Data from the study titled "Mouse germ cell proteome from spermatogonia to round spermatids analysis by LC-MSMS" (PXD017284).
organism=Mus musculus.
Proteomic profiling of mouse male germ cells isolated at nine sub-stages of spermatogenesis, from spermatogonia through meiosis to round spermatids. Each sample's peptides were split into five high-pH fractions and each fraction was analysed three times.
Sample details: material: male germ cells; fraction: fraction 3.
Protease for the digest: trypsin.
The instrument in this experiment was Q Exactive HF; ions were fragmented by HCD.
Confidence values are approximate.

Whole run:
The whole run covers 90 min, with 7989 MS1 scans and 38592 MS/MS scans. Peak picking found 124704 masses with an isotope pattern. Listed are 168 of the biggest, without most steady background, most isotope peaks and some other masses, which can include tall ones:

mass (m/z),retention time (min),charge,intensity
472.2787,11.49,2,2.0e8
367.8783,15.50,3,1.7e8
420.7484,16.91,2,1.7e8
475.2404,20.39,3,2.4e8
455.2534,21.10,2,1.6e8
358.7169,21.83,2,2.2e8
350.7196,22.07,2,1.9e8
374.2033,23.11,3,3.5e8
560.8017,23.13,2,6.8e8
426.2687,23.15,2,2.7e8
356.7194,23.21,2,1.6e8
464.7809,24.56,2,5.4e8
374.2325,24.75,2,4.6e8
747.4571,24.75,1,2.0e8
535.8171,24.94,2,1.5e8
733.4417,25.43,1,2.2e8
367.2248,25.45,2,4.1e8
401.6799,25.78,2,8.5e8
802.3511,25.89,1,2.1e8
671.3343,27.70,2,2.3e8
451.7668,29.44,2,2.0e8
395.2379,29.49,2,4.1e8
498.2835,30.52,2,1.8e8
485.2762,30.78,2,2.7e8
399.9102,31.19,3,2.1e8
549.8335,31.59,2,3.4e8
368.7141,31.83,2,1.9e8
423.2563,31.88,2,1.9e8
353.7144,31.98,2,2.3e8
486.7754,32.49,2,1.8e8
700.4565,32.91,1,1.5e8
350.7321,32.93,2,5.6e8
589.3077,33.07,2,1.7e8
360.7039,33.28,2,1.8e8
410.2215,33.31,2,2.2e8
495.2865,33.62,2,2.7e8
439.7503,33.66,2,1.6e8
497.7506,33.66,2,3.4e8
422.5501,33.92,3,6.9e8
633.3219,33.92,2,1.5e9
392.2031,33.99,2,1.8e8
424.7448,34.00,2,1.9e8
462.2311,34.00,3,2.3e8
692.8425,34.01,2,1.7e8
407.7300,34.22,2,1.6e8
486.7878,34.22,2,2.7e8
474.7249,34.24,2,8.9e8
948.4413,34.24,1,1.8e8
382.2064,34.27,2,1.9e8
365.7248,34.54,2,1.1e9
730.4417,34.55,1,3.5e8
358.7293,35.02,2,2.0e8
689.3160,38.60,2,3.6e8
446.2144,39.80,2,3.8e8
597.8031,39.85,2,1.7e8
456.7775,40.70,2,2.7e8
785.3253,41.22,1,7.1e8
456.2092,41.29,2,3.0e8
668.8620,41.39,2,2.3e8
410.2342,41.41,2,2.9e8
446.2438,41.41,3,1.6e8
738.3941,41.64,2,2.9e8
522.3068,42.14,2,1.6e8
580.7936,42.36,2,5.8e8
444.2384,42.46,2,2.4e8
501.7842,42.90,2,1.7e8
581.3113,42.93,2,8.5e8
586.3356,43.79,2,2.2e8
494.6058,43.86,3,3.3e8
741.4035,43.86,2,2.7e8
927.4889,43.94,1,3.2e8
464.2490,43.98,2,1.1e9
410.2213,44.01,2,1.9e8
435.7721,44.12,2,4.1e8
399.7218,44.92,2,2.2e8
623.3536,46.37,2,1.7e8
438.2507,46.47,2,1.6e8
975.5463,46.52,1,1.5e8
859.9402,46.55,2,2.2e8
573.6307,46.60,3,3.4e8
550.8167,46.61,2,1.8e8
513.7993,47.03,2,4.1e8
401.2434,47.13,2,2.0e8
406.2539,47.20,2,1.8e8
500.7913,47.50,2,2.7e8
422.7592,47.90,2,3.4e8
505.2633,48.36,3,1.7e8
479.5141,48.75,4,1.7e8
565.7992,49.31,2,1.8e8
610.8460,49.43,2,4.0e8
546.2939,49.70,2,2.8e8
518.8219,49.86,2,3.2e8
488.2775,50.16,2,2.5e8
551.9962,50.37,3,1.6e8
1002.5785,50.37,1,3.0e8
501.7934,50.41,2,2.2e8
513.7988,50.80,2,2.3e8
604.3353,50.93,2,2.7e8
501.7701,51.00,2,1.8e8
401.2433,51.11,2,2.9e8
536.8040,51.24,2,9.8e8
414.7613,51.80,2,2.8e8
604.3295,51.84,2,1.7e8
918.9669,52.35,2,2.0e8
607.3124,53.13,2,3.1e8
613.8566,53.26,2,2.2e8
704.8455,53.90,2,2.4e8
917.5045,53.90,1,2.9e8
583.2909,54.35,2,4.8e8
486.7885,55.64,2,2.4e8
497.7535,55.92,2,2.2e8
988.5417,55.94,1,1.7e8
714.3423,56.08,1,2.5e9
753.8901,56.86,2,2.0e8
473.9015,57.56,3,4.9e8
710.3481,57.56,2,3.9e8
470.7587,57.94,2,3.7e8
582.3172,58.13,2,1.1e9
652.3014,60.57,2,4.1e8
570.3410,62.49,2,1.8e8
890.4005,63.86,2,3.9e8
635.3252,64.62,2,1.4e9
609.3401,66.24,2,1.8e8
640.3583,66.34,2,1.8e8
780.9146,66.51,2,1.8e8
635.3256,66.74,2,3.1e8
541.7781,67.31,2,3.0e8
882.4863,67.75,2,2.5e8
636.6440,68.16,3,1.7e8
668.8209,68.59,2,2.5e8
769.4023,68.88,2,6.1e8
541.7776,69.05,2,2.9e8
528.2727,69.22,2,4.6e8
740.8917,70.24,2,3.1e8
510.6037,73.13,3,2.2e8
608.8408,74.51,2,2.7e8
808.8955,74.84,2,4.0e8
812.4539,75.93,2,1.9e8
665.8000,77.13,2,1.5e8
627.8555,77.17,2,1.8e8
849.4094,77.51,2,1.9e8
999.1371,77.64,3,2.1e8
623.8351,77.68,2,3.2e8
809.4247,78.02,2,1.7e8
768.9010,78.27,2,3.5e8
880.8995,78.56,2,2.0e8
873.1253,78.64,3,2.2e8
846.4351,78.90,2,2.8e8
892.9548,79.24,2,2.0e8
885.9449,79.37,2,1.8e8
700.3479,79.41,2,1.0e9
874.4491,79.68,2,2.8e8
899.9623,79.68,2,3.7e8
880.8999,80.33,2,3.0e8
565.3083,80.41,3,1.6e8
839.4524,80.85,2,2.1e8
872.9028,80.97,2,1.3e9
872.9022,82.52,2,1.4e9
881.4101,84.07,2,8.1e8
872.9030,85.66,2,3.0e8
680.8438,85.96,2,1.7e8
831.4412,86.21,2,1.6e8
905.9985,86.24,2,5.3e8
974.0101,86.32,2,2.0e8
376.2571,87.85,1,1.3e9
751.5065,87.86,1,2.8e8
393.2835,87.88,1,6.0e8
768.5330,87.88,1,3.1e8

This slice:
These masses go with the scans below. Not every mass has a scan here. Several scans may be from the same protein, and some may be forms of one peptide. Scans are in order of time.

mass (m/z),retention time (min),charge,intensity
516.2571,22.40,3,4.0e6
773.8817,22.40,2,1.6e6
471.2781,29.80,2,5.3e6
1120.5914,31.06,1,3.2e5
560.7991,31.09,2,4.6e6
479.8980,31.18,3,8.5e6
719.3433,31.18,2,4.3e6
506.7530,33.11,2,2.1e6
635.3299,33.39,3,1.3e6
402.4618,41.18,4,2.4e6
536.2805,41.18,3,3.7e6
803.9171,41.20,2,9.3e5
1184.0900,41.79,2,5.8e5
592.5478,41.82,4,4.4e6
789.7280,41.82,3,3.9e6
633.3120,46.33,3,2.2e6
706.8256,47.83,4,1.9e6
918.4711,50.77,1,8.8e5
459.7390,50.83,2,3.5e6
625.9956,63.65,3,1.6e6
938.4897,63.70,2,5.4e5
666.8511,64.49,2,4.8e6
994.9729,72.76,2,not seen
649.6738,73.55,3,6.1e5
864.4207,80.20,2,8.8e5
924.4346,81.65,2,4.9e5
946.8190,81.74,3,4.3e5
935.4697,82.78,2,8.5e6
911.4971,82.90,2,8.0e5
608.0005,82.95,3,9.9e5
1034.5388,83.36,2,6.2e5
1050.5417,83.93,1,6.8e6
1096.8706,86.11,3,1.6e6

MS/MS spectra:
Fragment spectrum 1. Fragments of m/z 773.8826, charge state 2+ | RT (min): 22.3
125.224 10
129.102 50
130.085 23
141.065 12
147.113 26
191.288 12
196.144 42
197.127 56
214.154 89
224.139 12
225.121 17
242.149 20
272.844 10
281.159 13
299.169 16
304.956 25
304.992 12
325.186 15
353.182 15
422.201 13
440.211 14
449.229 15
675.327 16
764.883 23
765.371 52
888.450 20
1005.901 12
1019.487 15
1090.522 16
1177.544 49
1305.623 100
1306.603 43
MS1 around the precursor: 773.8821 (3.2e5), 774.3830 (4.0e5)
Putative peptide: QLGASAMGRPEGSSAK, 0.99
Source protein: Tetratricopeptide repeat protein 39B (Ttc39b, Q8BYY4)
Peak assignments: 129.10 y1-H2O; 130.09 y1-NH3; 147.11 y1; 214.15 a2; 224.14 b2-H2O; 225.12 b2-NH3; 242.15 b2; 281.16 b3-H2O; 299.17 b3; 353.18 b4-NH3; 440.21 b5-NH3; 449.23 y5; 675.33 y7; 764.88 precursor-H2O++; 765.37 precursor-NH3++; 888.45 y9; 1019.49 y10; 1090.52 y11; 1177.54 y12; 1305.62 y14

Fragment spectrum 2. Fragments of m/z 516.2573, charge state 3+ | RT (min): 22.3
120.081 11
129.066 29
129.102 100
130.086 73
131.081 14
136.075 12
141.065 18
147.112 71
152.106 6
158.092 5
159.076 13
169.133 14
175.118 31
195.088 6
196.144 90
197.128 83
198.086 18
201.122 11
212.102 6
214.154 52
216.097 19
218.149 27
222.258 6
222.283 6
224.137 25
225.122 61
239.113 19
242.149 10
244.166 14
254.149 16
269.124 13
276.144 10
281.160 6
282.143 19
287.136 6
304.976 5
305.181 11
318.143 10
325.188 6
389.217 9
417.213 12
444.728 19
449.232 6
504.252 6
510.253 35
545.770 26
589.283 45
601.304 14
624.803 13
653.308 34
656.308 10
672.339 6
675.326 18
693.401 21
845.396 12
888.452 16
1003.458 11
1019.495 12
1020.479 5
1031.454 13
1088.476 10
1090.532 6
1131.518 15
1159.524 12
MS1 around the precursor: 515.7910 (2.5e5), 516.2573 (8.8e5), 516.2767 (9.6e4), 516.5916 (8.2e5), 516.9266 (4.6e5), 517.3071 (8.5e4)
The same neutral mass as scan 1, in a different charge state and at about the same time. Recurring here: scan 1's b2, y1, y5, y7, y9, y10 and y11.
Putative peptide: QLGASAMGRPEGSSAK, 0.99
Source protein: Tetratricopeptide repeat protein 39B (Ttc39b, Q8BYY4)
Peak assignments: 129.07 internal GA; 129.10 y1-H2O; 130.09 y1-NH3; 131.08 internal AS-CO; 141.07 internal AS-H2O; 147.11 y1; 159.08 internal AS; 198.09 internal GAS-H2O; 201.12 y2-NH3; 214.15 a2; 216.10 internal GAS; 218.15 y2; 224.14 b2-H2O; 225.12 y5++; 242.15 b2; 281.16 b3-H2O; 282.14 b3-NH3; 287.14 internal GASA; 305.18 y3; 444.73 y9++; 449.23 y5; 510.25 y10++; 545.77 y11++; 589.28 y12++; 624.80 y13++; 653.31 y14++; 656.31 b14-H2O++; 675.33 y7; 888.45 y9; 1019.50 y10; 1090.53 y11

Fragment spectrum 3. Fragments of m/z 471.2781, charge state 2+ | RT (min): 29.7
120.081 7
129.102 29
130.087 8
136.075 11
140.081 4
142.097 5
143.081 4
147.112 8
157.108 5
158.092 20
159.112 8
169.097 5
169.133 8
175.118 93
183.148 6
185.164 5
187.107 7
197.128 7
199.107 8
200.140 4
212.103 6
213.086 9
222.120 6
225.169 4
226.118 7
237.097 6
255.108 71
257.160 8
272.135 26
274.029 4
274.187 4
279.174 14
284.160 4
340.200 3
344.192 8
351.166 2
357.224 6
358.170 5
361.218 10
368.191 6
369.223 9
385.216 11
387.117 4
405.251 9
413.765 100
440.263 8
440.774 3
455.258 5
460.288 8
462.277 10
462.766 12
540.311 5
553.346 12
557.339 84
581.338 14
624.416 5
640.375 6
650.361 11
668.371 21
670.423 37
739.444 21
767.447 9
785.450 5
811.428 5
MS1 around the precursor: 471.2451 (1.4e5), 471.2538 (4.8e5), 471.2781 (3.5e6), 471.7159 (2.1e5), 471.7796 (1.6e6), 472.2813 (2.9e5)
Putative peptide: DRLPVSVR, 0.99
Source protein: Alanyl-tRNA editing protein Aarsd1 (Aarsd1, Q3THG9)
Peak assignments: 157.11 y1-H2O; 158.09 y1-NH3; 159.11 internal VS-CO; 169.10 internal VS-H2O; 169.13 internal PV-CO; 175.12 y1; 187.11 internal VS; 197.13 internal PV; 255.11 b2-NH3; 257.16 y2-NH3; 272.14 b2; 274.19 y2; 279.17 y5++; 284.16 internal PVS; 344.19 y3-NH3; 357.22 a3; 361.22 y3; 368.19 b3-NH3; 385.22 b3; 405.25 y7-NH3++; 413.77 y7++; 460.29 y4; 462.28 precursor-H2O++; 462.77 precursor-NH3++; 540.31 y5-NH3; 553.35 a5; 557.34 y5; 581.34 b5; 640.38 a6; 650.36 b6-H2O; 668.37 b6; 670.42 y6; 739.44 a7; 767.45 b7

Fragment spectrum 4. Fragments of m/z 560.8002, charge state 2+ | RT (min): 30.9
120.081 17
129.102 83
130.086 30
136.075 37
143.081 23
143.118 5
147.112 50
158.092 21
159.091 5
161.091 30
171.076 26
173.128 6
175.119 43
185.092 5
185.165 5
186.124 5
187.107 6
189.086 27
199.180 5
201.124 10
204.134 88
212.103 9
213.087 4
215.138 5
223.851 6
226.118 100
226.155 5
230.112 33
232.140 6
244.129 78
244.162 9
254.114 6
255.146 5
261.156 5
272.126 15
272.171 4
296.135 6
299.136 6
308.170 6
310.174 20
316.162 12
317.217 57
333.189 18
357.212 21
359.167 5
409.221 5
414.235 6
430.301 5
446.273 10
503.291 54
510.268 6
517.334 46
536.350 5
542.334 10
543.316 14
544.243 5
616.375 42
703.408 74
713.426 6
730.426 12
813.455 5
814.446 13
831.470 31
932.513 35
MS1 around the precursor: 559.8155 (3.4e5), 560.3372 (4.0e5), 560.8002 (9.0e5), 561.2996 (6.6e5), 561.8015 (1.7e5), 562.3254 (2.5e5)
Putative peptide: TSTQSLGLTGR, 0.99
Source protein: WD repeat-containing protein 90 (Wdr90, Q6ZPG2)
Peak assignments: 158.09 y1-NH3; 161.09 a2; 171.08 b2-H2O; 175.12 y1; 189.09 b2; 232.14 y2; 272.13 b3-H2O; 316.16 y3-NH3; 333.19 y3; 446.27 y4; 503.29 y5; 616.38 y6; 703.41 y7; 813.46 y8-H2O; 814.45 y8-NH3; 831.47 y8; 932.51 y9

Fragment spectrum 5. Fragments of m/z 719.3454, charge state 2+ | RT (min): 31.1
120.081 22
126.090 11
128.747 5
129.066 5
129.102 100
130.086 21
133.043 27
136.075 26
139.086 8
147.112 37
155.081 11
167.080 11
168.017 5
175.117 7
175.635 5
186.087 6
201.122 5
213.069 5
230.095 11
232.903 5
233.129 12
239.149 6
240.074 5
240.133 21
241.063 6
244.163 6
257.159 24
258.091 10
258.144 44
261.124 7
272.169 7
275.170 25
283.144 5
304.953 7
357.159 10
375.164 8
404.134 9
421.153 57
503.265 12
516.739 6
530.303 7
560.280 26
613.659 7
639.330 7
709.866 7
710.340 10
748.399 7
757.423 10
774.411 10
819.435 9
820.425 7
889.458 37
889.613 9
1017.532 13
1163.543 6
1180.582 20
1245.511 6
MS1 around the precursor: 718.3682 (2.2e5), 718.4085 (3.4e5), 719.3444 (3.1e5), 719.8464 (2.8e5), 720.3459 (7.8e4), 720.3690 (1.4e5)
Putative peptide: C[Carbamidomethyl]PYKDTLGPMQK, 0.99
Source protein: Eukaryotic translation initiation factor 3 subunit G (Eif3g, Q9Z1D1)
Peak assignments: 129.10 y1-H2O; 130.09 y1-NH3; 133.04 a1; 136.08 Y immonium; 147.11 y1; 155.08 internal GP; 230.10 a2; 233.13 internal PY-CO; 257.16 y2-H2O; 258.09 b2; 258.14 y2-NH3; 261.12 internal PY; 275.17 y2; 357.16 internal PMQ; 421.15 b3; 503.27 y4; 516.74 b9++; 560.28 y5; 639.33 y11++; 710.34 precursor-H2O++; 774.41 y7; 889.46 y8; 1017.53 y9; 1163.54 b10; 1180.58 y10

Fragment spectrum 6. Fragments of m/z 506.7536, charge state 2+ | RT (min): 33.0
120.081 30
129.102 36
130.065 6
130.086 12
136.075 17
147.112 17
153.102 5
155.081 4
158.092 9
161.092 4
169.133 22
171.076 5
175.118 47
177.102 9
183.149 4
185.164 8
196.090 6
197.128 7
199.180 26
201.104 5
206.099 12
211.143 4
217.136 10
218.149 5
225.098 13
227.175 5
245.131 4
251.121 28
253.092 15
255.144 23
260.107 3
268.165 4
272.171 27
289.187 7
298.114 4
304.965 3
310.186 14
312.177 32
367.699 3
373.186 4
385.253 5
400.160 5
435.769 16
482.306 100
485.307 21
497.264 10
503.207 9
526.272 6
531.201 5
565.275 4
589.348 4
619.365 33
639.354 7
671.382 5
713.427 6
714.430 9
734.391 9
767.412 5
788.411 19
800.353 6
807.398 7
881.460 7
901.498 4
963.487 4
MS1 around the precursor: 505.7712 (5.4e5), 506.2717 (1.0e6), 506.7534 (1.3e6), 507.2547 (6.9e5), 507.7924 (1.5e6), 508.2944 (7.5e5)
Putative peptide: MFDHPIPR, 0.99
Source protein: Ubiquitin recognition factor in ER-associated degradation protein 1 (Ufd1, P70362)
Peak assignments: 120.08 F immonium; 158.09 y1-NH3; 175.12 y1; 183.15 internal PI-CO; 211.14 internal PI; 225.10 internal DH-CO; 251.12 a2; 253.09 internal DH; 255.14 y2-NH3; 272.17 y2; 310.19 y5++; 367.70 y6++; 385.25 y3; 400.16 internal FDH; 482.31 y4; 503.21 a4; 531.20 b4; 619.37 y5; 734.39 y6; 881.46 y7

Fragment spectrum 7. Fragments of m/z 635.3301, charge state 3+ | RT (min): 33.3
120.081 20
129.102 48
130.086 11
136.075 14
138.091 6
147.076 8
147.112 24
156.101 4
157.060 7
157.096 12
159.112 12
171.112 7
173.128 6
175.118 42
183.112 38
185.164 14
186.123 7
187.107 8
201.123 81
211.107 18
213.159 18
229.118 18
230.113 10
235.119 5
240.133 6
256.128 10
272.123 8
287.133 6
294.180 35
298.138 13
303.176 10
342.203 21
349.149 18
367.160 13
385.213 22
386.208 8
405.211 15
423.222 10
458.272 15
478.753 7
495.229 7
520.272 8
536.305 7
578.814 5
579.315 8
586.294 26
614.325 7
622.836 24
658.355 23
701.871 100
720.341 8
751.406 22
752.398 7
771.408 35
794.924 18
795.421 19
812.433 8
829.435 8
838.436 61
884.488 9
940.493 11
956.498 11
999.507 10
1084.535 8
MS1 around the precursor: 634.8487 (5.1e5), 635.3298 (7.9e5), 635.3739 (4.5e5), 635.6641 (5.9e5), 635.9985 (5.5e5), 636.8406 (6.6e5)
Putative peptide: EVSSVSASSIQSQRPSVR, 0.99
Source protein: WD repeat-containing protein 90 (Wdr90, Q6ZPG2)
Peak assignments: 159.11 internal VS-CO; 175.12 y1; 187.11 internal VS; 201.12 a2; 211.11 b2-H2O; 229.12 b2; 298.14 b3-H2O; 458.27 y4; 579.32 y10++; 614.33 y11-NH3++; 622.84 y11++; 658.36 y12++; 701.87 y13++; 751.41 y14++; 794.92 y15++; 795.42 y15++ iso1; 812.43 y7-NH3; 829.44 y16-H2O++; 838.44 y16++; 940.49 y8-NH3

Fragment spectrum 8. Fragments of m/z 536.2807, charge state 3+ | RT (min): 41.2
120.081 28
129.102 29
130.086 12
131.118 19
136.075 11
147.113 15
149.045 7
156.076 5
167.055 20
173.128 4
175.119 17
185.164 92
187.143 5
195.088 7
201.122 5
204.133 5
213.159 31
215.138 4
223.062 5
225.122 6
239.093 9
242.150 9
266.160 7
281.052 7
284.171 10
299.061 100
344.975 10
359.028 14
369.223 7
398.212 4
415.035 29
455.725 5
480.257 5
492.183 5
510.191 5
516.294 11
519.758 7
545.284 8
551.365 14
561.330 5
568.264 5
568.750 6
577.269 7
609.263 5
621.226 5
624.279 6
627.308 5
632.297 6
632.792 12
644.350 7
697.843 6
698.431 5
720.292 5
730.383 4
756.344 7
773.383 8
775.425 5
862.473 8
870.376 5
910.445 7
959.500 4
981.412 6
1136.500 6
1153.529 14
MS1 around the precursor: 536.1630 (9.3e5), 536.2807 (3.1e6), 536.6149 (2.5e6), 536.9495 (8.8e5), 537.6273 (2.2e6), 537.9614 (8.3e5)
Putative peptide: LVLQN[Deamidated]GAHEVFNHK, 0.98
Source protein: Quinone oxidoreductase (Cryz, P47199)
Peak assignments: 120.08 F immonium; 129.10 y1-H2O; 130.09 y1-NH3; 147.11 y1; 185.16 a2; 213.16 b2; 266.16 y2-H2O; 284.17 y2; 398.21 y3; 455.73 y7++; 519.76 y9++; 545.28 y4; 568.26 y10-H2O++; 568.75 y10-NH3++; 577.27 y10++; 632.30 y11-H2O++; 632.79 y11-NH3++; 644.35 y5; 697.84 y12++; 773.38 y6; 910.45 y7; 1136.50 y10-NH3; 1153.53 y10

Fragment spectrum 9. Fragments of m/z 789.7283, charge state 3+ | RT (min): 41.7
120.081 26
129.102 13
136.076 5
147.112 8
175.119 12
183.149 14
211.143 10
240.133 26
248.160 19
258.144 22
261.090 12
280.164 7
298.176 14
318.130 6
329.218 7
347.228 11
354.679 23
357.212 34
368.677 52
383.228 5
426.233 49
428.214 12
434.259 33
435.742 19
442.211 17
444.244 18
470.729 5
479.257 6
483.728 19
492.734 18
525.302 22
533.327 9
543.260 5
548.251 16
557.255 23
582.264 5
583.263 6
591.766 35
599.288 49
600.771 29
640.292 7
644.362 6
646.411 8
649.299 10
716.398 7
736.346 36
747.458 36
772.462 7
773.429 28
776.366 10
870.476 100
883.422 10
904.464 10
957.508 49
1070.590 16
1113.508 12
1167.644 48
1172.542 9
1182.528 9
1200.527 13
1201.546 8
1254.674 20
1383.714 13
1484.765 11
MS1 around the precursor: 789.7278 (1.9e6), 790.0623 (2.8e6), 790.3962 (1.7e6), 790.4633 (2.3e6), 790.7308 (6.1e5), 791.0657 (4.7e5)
Putative peptide: RGAQADHFTESPLSPGSQVQVR, 0.99
Source protein: Alanyl-tRNA editing protein Aarsd1 (Aarsd1, Q3THG9)
Peak assignments: 120.08 F immonium; 175.12 y1; 183.15 internal PL-CO; 211.14 internal PL; 280.16 internal SPL-H2O; 298.18 internal SPL; 318.13 internal TES; 368.68 b7++; 435.74 y8++; 442.21 b8++; 479.26 y9++; 483.73 b9-H2O++; 492.73 b9++; 548.25 b10-H2O++; 557.26 b10++; 582.26 b6-NH3; 591.77 b11-H2O++; 599.29 b6; 600.77 b11++; 640.29 b12-H2O++; 649.30 b12++; 716.40 y6; 736.35 b7; 773.43 y7; 870.48 y8; 883.42 b8; 957.51 y9; 1070.59 y10; 1113.51 b10; 1167.64 y11; 1172.54 a11; 1182.53 b11-H2O; 1200.53 b11; 1254.67 y12; 1383.71 y13; 1484.77 y14

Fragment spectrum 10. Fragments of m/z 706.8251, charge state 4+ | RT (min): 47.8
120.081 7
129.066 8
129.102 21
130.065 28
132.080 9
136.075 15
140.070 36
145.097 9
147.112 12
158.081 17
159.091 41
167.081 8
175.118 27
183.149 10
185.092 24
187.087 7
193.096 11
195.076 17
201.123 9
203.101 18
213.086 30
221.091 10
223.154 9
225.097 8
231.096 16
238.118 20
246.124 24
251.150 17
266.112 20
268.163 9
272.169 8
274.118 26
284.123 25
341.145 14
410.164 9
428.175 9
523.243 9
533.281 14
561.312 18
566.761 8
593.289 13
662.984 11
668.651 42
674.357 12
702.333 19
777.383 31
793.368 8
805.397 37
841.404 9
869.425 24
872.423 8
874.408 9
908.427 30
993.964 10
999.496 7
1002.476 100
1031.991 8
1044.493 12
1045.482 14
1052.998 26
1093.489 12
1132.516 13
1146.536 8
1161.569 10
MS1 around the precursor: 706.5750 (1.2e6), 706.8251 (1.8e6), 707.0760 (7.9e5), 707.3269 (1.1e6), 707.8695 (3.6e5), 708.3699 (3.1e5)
Putative peptide: ETAGSSWTPAERPSPHSHMSEWSLR as its M+1 isotope, 0.90
Source protein: WD repeat-containing protein 90 (Wdr90, Q6ZPG2)
Peak assignments: 129.07 internal AG; 159.09 W immonium; 167.08 internal PS-H2O; 175.12 y1; 185.09 internal PS; 201.12 internal SL; 203.10 a2; 213.09 b2-H2O; 225.10 internal HS; 231.10 b2; 246.12 internal SW-CO; 274.12 internal SW; 284.12 b3-H2O; 341.15 b4-H2O; 428.18 b5-H2O; 523.24 y8++; 561.31 y4; 566.76 y9++; 668.65 y17+++; 702.33 y18+++; 777.38 y6; 793.37 y20+++; 908.43 y7; 993.96 y17-NH3++; 1002.48 y17++; 1044.49 y18-NH3++; 1045.48 y8; 1053.00 y18++; 1132.52 y9

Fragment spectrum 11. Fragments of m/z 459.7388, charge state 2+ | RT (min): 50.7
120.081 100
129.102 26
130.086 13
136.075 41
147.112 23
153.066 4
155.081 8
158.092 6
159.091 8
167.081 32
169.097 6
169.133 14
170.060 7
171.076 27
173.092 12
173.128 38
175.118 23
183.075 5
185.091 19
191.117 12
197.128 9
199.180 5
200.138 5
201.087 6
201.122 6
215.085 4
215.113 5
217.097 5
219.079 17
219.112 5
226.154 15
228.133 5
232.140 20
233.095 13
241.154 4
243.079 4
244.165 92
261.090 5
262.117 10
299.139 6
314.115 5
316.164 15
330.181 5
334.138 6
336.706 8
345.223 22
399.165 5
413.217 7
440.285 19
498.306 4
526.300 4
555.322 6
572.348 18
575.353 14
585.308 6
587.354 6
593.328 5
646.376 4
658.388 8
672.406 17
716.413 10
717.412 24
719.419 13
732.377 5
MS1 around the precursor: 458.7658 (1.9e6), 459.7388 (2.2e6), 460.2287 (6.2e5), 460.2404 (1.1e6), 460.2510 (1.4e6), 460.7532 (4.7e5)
Putative peptide: EMAFPVPK, 0.98
Source protein: WD repeat-containing protein 90 (Wdr90, Q6ZPG2)
Peak assignments: 120.08 F immonium; 129.10 y1-H2O; 130.09 y1-NH3; 147.11 y1; 226.15 y2-H2O; 233.10 a2; 243.08 b2-H2O; 244.17 y2; 261.09 b2; 314.12 b3-H2O; 316.16 internal AFP; 440.29 y4; 587.35 y5; 658.39 y6

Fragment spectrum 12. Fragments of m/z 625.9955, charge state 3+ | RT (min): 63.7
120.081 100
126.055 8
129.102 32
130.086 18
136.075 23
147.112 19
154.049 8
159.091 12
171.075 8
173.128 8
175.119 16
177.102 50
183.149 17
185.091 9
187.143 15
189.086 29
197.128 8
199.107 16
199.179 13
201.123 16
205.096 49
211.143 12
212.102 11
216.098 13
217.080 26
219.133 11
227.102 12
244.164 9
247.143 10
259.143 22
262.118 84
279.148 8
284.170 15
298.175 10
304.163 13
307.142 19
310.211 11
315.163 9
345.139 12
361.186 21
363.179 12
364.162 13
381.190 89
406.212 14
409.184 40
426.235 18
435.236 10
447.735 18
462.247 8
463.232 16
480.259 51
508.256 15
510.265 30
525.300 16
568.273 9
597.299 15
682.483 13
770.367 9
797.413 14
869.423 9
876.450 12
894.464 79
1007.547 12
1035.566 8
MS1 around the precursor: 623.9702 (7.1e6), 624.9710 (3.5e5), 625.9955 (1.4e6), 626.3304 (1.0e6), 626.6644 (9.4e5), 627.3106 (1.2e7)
Putative peptide: SEQPLSQVLPSLSPEHK, 0.99
Source protein: Serine/arginine repetitive matrix protein 2 (Srrm2, Q8BTI8)
Peak assignments: 129.10 y1-H2O; 130.09 y1-NH3; 147.11 y1; 189.09 a2; 217.08 b2; 284.17 y2; 298.18 internal PLS; 310.21 internal VLP; 315.16 internal SQV; 345.14 b3; 364.16 internal PEH; 426.24 internal QPLS; 447.74 y8++; 510.27 y4; 525.30 internal PLSQV; 597.30 y5; 770.37 b7; 797.41 y7; 869.42 b8; 876.45 y8-H2O; 894.46 y8; 1007.55 y9

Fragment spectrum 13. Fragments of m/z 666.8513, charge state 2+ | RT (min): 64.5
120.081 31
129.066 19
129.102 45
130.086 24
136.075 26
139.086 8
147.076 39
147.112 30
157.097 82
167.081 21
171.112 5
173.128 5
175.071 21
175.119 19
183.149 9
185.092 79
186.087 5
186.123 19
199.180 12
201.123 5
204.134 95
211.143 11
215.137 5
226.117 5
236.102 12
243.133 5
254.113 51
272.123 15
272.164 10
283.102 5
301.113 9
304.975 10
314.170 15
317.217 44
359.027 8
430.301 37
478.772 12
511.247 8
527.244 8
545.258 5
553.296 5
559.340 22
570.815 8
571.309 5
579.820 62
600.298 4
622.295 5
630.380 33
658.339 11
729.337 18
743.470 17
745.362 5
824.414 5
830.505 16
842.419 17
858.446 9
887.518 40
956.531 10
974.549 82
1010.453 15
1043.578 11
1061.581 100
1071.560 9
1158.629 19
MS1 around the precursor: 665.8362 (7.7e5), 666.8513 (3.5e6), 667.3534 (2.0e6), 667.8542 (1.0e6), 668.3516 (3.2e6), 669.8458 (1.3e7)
Putative peptide: SSPSSGSLAELLGK, 0.99
Source protein: FAST kinase domain-containing protein 4 (Tbrg4, Q91YM4)
Peak assignments: 129.10 y1-H2O; 130.09 y1-NH3; 147.08 a2; 147.11 y1; 157.10 internal SP-CO; 167.08 internal SP-H2O; 171.11 internal LG; 173.13 internal SL-CO; 175.07 b2; 185.09 internal SP; 186.12 y2-H2O; 201.12 internal SL; 204.13 y2; 215.14 internal EL-CO; 243.13 internal EL; 254.11 b3-H2O; 272.12 b3; 314.17 internal LAE; 317.22 y3; 430.30 y4; 478.77 y10-H2O++; 559.34 y5; 570.82 y12-H2O++; 571.31 y12-NH3++; 579.82 y12++; 630.38 y6; 658.34 precursor-NH3++; 743.47 y7; 887.52 y9; 956.53 y10-H2O; 974.55 y10; 1043.58 y11-H2O; 1061.58 y11; 1158.63 y12

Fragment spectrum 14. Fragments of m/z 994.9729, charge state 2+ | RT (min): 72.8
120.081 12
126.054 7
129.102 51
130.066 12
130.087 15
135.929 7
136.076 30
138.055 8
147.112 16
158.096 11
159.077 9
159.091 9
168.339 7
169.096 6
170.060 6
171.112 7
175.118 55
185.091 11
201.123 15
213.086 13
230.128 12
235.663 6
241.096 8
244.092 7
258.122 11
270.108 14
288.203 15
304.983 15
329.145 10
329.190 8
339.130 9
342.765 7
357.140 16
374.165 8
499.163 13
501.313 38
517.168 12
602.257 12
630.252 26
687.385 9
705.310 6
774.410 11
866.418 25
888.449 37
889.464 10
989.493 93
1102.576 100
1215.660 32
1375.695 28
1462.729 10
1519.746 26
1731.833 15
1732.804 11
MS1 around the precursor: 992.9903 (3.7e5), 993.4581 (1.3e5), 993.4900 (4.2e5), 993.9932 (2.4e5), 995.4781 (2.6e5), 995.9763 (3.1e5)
Putative peptide: WAPDGSC[Carbamidomethyl]ILTNSADNVLR, 0.99
Source protein: Telomerase Cajal body protein 1 (Wrap53, Q8VC51)
Peak assignments: 159.08 internal SA; 159.09 W immonium; 169.10 internal AP; 175.12 y1; 185.09 internal PD-CO; 213.09 internal PD; 230.13 a2; 258.12 b2; 270.11 internal PDG; 288.20 y2; 329.15 internal DNV; 357.14 internal PDGS; 374.17 internal TNSA; 501.31 y4; 517.17 internal PDGSC[Carbamidomethyl]; 630.25 internal PDGSC[Carbamidomethyl]I; 687.39 y6; 774.41 y7; 866.42 y16++; 888.45 y8; 989.49 y9; 1102.58 y10; 1215.66 y11; 1375.70 y12; 1462.73 y13; 1519.75 y14; 1731.83 y16

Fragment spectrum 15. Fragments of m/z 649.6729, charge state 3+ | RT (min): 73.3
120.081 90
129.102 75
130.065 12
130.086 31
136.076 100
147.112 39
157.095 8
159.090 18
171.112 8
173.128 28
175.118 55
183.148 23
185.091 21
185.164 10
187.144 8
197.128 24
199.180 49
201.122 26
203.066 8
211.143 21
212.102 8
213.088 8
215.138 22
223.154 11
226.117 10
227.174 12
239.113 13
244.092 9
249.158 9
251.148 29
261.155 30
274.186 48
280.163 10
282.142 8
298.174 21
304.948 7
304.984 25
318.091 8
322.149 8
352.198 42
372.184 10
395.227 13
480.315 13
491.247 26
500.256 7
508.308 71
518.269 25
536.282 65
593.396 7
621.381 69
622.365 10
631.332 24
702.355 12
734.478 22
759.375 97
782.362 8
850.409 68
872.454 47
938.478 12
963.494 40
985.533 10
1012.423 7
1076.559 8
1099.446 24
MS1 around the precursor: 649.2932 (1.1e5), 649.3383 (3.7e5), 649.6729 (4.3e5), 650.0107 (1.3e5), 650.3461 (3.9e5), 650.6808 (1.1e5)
Putative peptide: ILPPSLLISDDYQTENK as its M+1 isotope, 0.99
Source protein: TELO2-interacting protein 2 (Tti2, Q8BGV4)
Peak assignments: 129.10 y1-H2O; 130.09 y1-NH3; 136.08 Y immonium; 147.11 y1; 199.18 a2; 227.17 b2; 261.16 y2; 280.16 internal PSL-H2O; 282.14 internal PPS; 298.17 internal PSL; 318.09 internal SDD; 372.18 y3-H2O; 395.23 internal LPPS; 480.32 a5; 491.25 y4; 508.31 b5; 734.48 b7; 782.36 y6; 1012.42 y8; 1099.45 y9

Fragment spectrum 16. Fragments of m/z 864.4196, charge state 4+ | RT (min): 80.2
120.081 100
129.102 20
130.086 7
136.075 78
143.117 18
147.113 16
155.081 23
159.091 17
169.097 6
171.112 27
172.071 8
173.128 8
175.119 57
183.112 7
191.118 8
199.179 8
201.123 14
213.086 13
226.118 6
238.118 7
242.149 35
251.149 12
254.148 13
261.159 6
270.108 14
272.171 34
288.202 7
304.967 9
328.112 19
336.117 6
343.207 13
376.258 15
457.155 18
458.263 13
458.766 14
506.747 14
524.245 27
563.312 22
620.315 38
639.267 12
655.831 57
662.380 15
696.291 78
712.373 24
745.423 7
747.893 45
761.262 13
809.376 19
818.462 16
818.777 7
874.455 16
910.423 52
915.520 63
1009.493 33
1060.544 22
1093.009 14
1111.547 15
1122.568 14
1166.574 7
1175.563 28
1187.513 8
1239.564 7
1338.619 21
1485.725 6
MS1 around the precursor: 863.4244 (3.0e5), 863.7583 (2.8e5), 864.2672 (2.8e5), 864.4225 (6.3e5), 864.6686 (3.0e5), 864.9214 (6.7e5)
Putative peptide: HLLSHHDTAVQALAFSPDDEFLVTLGDYADR as its M+1 isotope, 0.99
Source protein: WD repeat-containing protein 90 (Wdr90, Q6ZPG2)
Peak assignments: 120.08 F immonium; 136.08 Y immonium; 143.12 internal AV-CO; 171.11 internal AV; 173.13 internal LS-CO; 175.12 y1; 183.11 internal LS-H2O; 201.12 internal LS; 213.09 internal PD; 251.15 b2; 261.16 internal FL; 328.11 internal PDD; 336.12 internal GDY; 457.16 internal PDDE; 506.75 b9++; 524.25 y4; 620.32 b11++; 639.27 y5; 655.83 b12++; 696.29 y6; 712.37 b13++; 747.89 b14++; 809.38 y7; 910.42 y8; 1009.49 y9; 1093.01 b20++; 1111.55 b10; 1122.57 y10

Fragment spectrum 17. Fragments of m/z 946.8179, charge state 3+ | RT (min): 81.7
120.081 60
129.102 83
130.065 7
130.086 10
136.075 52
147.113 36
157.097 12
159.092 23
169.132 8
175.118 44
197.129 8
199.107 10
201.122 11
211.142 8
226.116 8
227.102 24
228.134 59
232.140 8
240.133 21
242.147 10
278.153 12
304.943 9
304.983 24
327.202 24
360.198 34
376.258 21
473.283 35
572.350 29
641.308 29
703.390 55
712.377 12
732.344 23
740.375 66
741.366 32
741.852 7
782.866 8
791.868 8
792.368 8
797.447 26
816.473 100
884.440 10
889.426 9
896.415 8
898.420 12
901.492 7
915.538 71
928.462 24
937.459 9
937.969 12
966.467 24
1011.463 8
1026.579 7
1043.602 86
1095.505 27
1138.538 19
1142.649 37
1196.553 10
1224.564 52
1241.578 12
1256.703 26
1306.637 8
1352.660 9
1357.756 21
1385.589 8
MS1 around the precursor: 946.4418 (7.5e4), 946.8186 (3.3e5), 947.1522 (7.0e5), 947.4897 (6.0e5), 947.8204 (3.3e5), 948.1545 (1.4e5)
Putative peptide: C[Pyro-carbamidomethyl]LLDRVPEEEKETNVQVLMVLGAGR, 0.70
Source protein: Protein arginine N-methyltransferase 5 (Prmt5, Q8CIG8), if the peptide is right
Peak assignments: 169.13 internal VP-CO; 175.12 y1; 197.13 internal VP; 199.11 internal PE-CO; 227.10 internal PE; 228.13 internal VQ; 232.14 y2; 242.15 internal LGA; 327.20 internal VQV; 360.20 y4; 473.28 y5; 572.35 y6; 641.31 b5; 703.39 y7; 712.38 a6; 732.34 b12-H2O++; 740.38 b6; 782.87 b13-H2O++; 791.87 b13++; 792.37 b13++ iso1; 816.47 y8; 889.43 b15-H2O++; 898.42 b15++; 915.54 y9; 966.47 b8; 1026.58 y10-NH3; 1043.60 y10; 1095.51 b9; 1142.65 y11; 1196.55 a10; 1224.56 b10; 1256.70 y12; 1352.66 b11; 1357.76 y13

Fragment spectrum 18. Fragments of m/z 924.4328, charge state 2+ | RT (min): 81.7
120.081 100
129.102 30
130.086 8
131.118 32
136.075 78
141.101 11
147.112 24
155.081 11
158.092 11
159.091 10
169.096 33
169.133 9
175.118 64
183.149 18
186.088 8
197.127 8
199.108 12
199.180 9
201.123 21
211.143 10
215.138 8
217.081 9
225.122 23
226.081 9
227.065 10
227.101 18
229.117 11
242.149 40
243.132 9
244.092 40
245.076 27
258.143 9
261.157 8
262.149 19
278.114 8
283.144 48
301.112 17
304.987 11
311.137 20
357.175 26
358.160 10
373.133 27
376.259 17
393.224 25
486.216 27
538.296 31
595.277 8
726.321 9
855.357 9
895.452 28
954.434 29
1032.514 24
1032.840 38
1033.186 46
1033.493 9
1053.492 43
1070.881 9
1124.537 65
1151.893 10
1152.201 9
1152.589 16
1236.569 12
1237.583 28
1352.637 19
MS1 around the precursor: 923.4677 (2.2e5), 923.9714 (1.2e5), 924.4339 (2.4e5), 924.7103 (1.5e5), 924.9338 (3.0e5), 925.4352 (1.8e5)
Putative peptide: FYNADIAVVEMSDAFR, 0.99
Source protein: Mitogen-activated protein kinase kinase kinase 5 (Map3k5, O35099)
Peak assignments: 120.08 F immonium; 136.08 Y immonium; 158.09 y1-NH3; 175.12 y1; 283.14 a2; 301.11 internal NAD; 311.14 b2; 393.22 y3; 595.28 y5; 726.32 y6; 855.36 y7; 954.43 y8; 1053.49 y9; 1124.54 y10; 1236.57 b11-NH3; 1352.64 y12

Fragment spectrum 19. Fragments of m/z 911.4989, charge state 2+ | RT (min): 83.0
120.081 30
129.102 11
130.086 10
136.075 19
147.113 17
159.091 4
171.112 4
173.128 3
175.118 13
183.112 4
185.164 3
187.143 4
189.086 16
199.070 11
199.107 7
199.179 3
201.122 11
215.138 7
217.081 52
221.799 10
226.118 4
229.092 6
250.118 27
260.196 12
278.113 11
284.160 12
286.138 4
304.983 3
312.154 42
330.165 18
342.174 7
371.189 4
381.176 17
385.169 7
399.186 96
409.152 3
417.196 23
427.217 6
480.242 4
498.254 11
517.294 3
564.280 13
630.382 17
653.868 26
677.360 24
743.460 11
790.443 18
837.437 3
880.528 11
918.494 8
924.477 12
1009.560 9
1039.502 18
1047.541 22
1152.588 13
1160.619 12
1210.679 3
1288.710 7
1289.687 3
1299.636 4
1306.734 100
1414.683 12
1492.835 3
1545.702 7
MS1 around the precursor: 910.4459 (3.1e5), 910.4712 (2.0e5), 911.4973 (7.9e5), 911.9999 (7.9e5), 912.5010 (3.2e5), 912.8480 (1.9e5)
Putative peptide: DTLSVPTVEHIIQELK, 0.99
Source protein: 52 kDa repressor of the inhibitor of the protein kinase (Thap12, Q9CUX1)
Peak assignments: 129.10 y1-H2O; 130.09 y1-NH3; 147.11 y1; 171.11 internal PT-CO; 173.13 internal LS-CO; 183.11 internal LS-H2O; 187.14 internal TL-CO; 189.09 a2; 199.07 b2-H2O; 199.11 internal PT; 201.12 internal LS; 215.14 internal TL; 217.08 b2; 260.20 y2; 284.16 internal SVP; 312.15 b3-H2O; 330.17 b3; 371.19 internal IQE; 399.19 b4-H2O; 417.20 b4; 427.22 internal PTVE; 498.25 b5-H2O; 517.29 y4; 630.38 y5; 653.87 y11++; 677.36 internal PTVEHI; 743.46 y6; 880.53 y7; 924.48 b9-H2O; 1009.56 y8; 1288.71 y11-H2O; 1289.69 y11-NH3; 1306.73 y11; 1492.84 y13
Probably co-isolated: NYMDFLDSETATFIR, charge 2, m/z 911.91; its peaks: 175.12 y1; 278.11 b2; 409.15 b3; 1039.50 y9; 1152.59 y10; 1414.68 y12

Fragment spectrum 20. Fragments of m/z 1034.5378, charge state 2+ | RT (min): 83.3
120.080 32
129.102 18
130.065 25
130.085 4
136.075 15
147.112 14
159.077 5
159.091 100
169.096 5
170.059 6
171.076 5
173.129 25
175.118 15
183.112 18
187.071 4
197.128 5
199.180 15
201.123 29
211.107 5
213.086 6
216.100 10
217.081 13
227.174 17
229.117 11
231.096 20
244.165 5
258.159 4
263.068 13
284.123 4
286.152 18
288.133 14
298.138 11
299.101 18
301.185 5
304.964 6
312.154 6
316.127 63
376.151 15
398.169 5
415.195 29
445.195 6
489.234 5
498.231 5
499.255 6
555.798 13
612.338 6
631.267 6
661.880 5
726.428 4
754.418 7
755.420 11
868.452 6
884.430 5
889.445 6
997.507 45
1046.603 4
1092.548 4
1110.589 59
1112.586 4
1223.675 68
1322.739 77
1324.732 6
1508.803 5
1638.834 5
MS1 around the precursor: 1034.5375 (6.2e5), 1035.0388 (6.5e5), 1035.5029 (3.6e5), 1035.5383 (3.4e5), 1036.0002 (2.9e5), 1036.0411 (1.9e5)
Putative peptide: LLFTAAHNEILVWEVTDP, 0.99
Source protein: WD repeat-containing protein 90 (Wdr90, Q6ZPG2)
Peak assignments: 120.08 F immonium; 159.09 W immonium; 173.13 internal VT-CO; 183.11 internal VT-H2O; 199.18 a2; 201.12 internal VT; 211.11 internal EV-H2O; 213.09 y2-H2O; 217.08 internal TD; 227.17 b2; 229.12 internal EV; 231.10 y2; 258.16 internal VW-CO; 286.15 internal VW; 288.13 internal WE-CO; 316.13 internal WE; 415.20 internal VWE; 499.26 b9++; 555.80 b10++; 612.34 b11++; 661.88 b12++; 726.43 a7; 754.42 b7; 868.45 b8; 997.51 b9; 1110.59 b10; 1223.68 b11; 1322.74 b12; 1508.80 b13

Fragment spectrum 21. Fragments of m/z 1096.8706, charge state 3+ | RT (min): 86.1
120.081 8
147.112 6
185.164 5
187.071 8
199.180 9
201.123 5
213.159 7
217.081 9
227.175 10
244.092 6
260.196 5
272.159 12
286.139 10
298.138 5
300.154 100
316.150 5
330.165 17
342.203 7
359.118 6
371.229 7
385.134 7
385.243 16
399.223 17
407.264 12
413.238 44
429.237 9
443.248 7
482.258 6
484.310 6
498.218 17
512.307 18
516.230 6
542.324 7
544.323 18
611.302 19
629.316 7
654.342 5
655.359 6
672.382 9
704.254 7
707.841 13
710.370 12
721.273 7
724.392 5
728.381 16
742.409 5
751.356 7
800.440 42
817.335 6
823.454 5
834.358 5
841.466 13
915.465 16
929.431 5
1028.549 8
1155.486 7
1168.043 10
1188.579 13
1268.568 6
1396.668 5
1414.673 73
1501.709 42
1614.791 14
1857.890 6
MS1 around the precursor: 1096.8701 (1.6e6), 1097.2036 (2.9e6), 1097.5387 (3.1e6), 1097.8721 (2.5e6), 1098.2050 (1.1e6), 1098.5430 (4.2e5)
Putative peptide: ADIIVSELLGSFADNELSPEC[Carbamidomethyl]LDGAQHFLK, 0.99
Source protein: Protein arginine N-methyltransferase 5 (Prmt5, Q8CIG8)
Peak assignments: 120.08 F immonium; 147.11 y1; 185.16 internal IV-CO; 187.07 b2; 199.18 internal II-CO; 201.12 internal LS; 213.16 internal IV; 217.08 internal SE; 227.18 internal II; 244.09 internal NE; 260.20 y2; 272.16 a3; 286.14 internal LDG; 298.14 internal VSE-H2O; 300.15 b3; 316.15 internal VSE; 330.17 internal SEL; 342.20 internal DII; 359.12 internal DNE; 371.23 internal LLGS; 385.24 a4; 407.26 y3; 413.24 b4; 443.25 internal SELL; 484.31 a5; 512.31 b5; 544.32 y4; 655.36 y5-NH3; 672.38 y5; 707.84 y12++; 710.37 b7-H2O; 728.38 b7; 751.36 y13++; 800.44 y7; 823.45 b8-H2O; 841.47 b8; 915.47 y8; 1028.55 y9; 1168.04 y21++; 1188.58 y10; 1396.67 y12-H2O; 1414.67 y12; 1501.71 y13; 1614.79 y14; 1857.89 y16

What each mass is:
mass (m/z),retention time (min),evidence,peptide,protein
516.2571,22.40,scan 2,QLGASAMGRPEGSSAK,Ttc39b
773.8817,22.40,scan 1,QLGASAMGRPEGSSAK,Ttc39b
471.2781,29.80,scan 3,DRLPVSVR,Aarsd1
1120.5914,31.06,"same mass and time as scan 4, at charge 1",TSTQSLGLTGR,Wdr90
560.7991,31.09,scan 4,TSTQSLGLTGR,Wdr90
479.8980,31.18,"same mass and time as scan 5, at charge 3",C[Carbamidomethyl]PYKDTLGPMQK,Eif3g
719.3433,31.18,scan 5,C[Carbamidomethyl]PYKDTLGPMQK,Eif3g
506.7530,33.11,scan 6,MFDHPIPR,Ufd1
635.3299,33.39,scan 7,EVSSVSASSIQSQRPSVR,Wdr90
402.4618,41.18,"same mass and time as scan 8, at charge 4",LVLQN[Deamidated]GAHEVFNHK,Cryz
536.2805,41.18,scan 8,LVLQN[Deamidated]GAHEVFNHK,Cryz
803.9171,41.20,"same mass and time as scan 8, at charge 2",LVLQN[Deamidated]GAHEVFNHK,Cryz
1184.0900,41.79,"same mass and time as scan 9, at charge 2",RGAQADHFTESPLSPGSQVQVR,Aarsd1
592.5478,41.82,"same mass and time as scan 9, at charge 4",RGAQADHFTESPLSPGSQVQVR,Aarsd1
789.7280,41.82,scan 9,RGAQADHFTESPLSPGSQVQVR,Aarsd1
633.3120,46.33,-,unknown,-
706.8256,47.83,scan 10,ETAGSSWTPAERPSPHSHMSEWSLR as its M+1 isotope,Wdr90
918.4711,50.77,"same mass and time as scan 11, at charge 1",EMAFPVPK,Wdr90
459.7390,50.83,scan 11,EMAFPVPK,Wdr90
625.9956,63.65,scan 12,SEQPLSQVLPSLSPEHK,Srrm2
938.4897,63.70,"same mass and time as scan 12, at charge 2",SEQPLSQVLPSLSPEHK,Srrm2
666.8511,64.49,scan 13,SSPSSGSLAELLGK,Tbrg4
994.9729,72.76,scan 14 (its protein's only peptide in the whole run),WAPDGSC[Carbamidomethyl]ILTNSADNVLR,Wrap53 (rests on one peptide)
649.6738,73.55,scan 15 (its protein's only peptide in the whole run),ILPPSLLISDDYQTENK as its M+1 isotope,Tti2 (rests on one peptide)
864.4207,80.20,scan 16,HLLSHHDTAVQALAFSPDDEFLVTLGDYADR as its M+1 isotope,Wdr90
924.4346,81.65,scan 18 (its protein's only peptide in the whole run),FYNADIAVVEMSDAFR,Map3k5 (rests on one peptide)
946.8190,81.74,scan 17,C[Pyro-carbamidomethyl]LLDRVPEEEKETNVQVLMVLGAGR (uncertain),"Prmt5, if the peptide is right"
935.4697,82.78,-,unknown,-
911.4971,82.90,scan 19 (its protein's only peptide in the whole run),DTLSVPTVEHIIQELK,Thap12 (rests on one peptide)
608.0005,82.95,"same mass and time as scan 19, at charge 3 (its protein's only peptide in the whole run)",DTLSVPTVEHIIQELK,Thap12 (rests on one peptide)
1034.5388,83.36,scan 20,LLFTAAHNEILVWEVTDP,Wdr90
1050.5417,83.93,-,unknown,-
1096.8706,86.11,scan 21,ADIIVSELLGSFADNELSPEC[Carbamidomethyl]LDGAQHFLK,Prmt5

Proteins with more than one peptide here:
- Scans 3 and 9: 2 peptides of Alanyl-tRNA editing protein Aarsd1 (Aarsd1, Q3THG9). These scans cover residues 75-96 and 164-171 of its 412 residues.
- Scans 4, 7, 10, 11, 16 and 20: 6 peptides of WD repeat-containing protein 90 (Wdr90, Q6ZPG2). These scans cover residues 118-128, 264-271, 362-379, 1169-1193, 1324-1354 and 1857-1874 of its 1874 residues.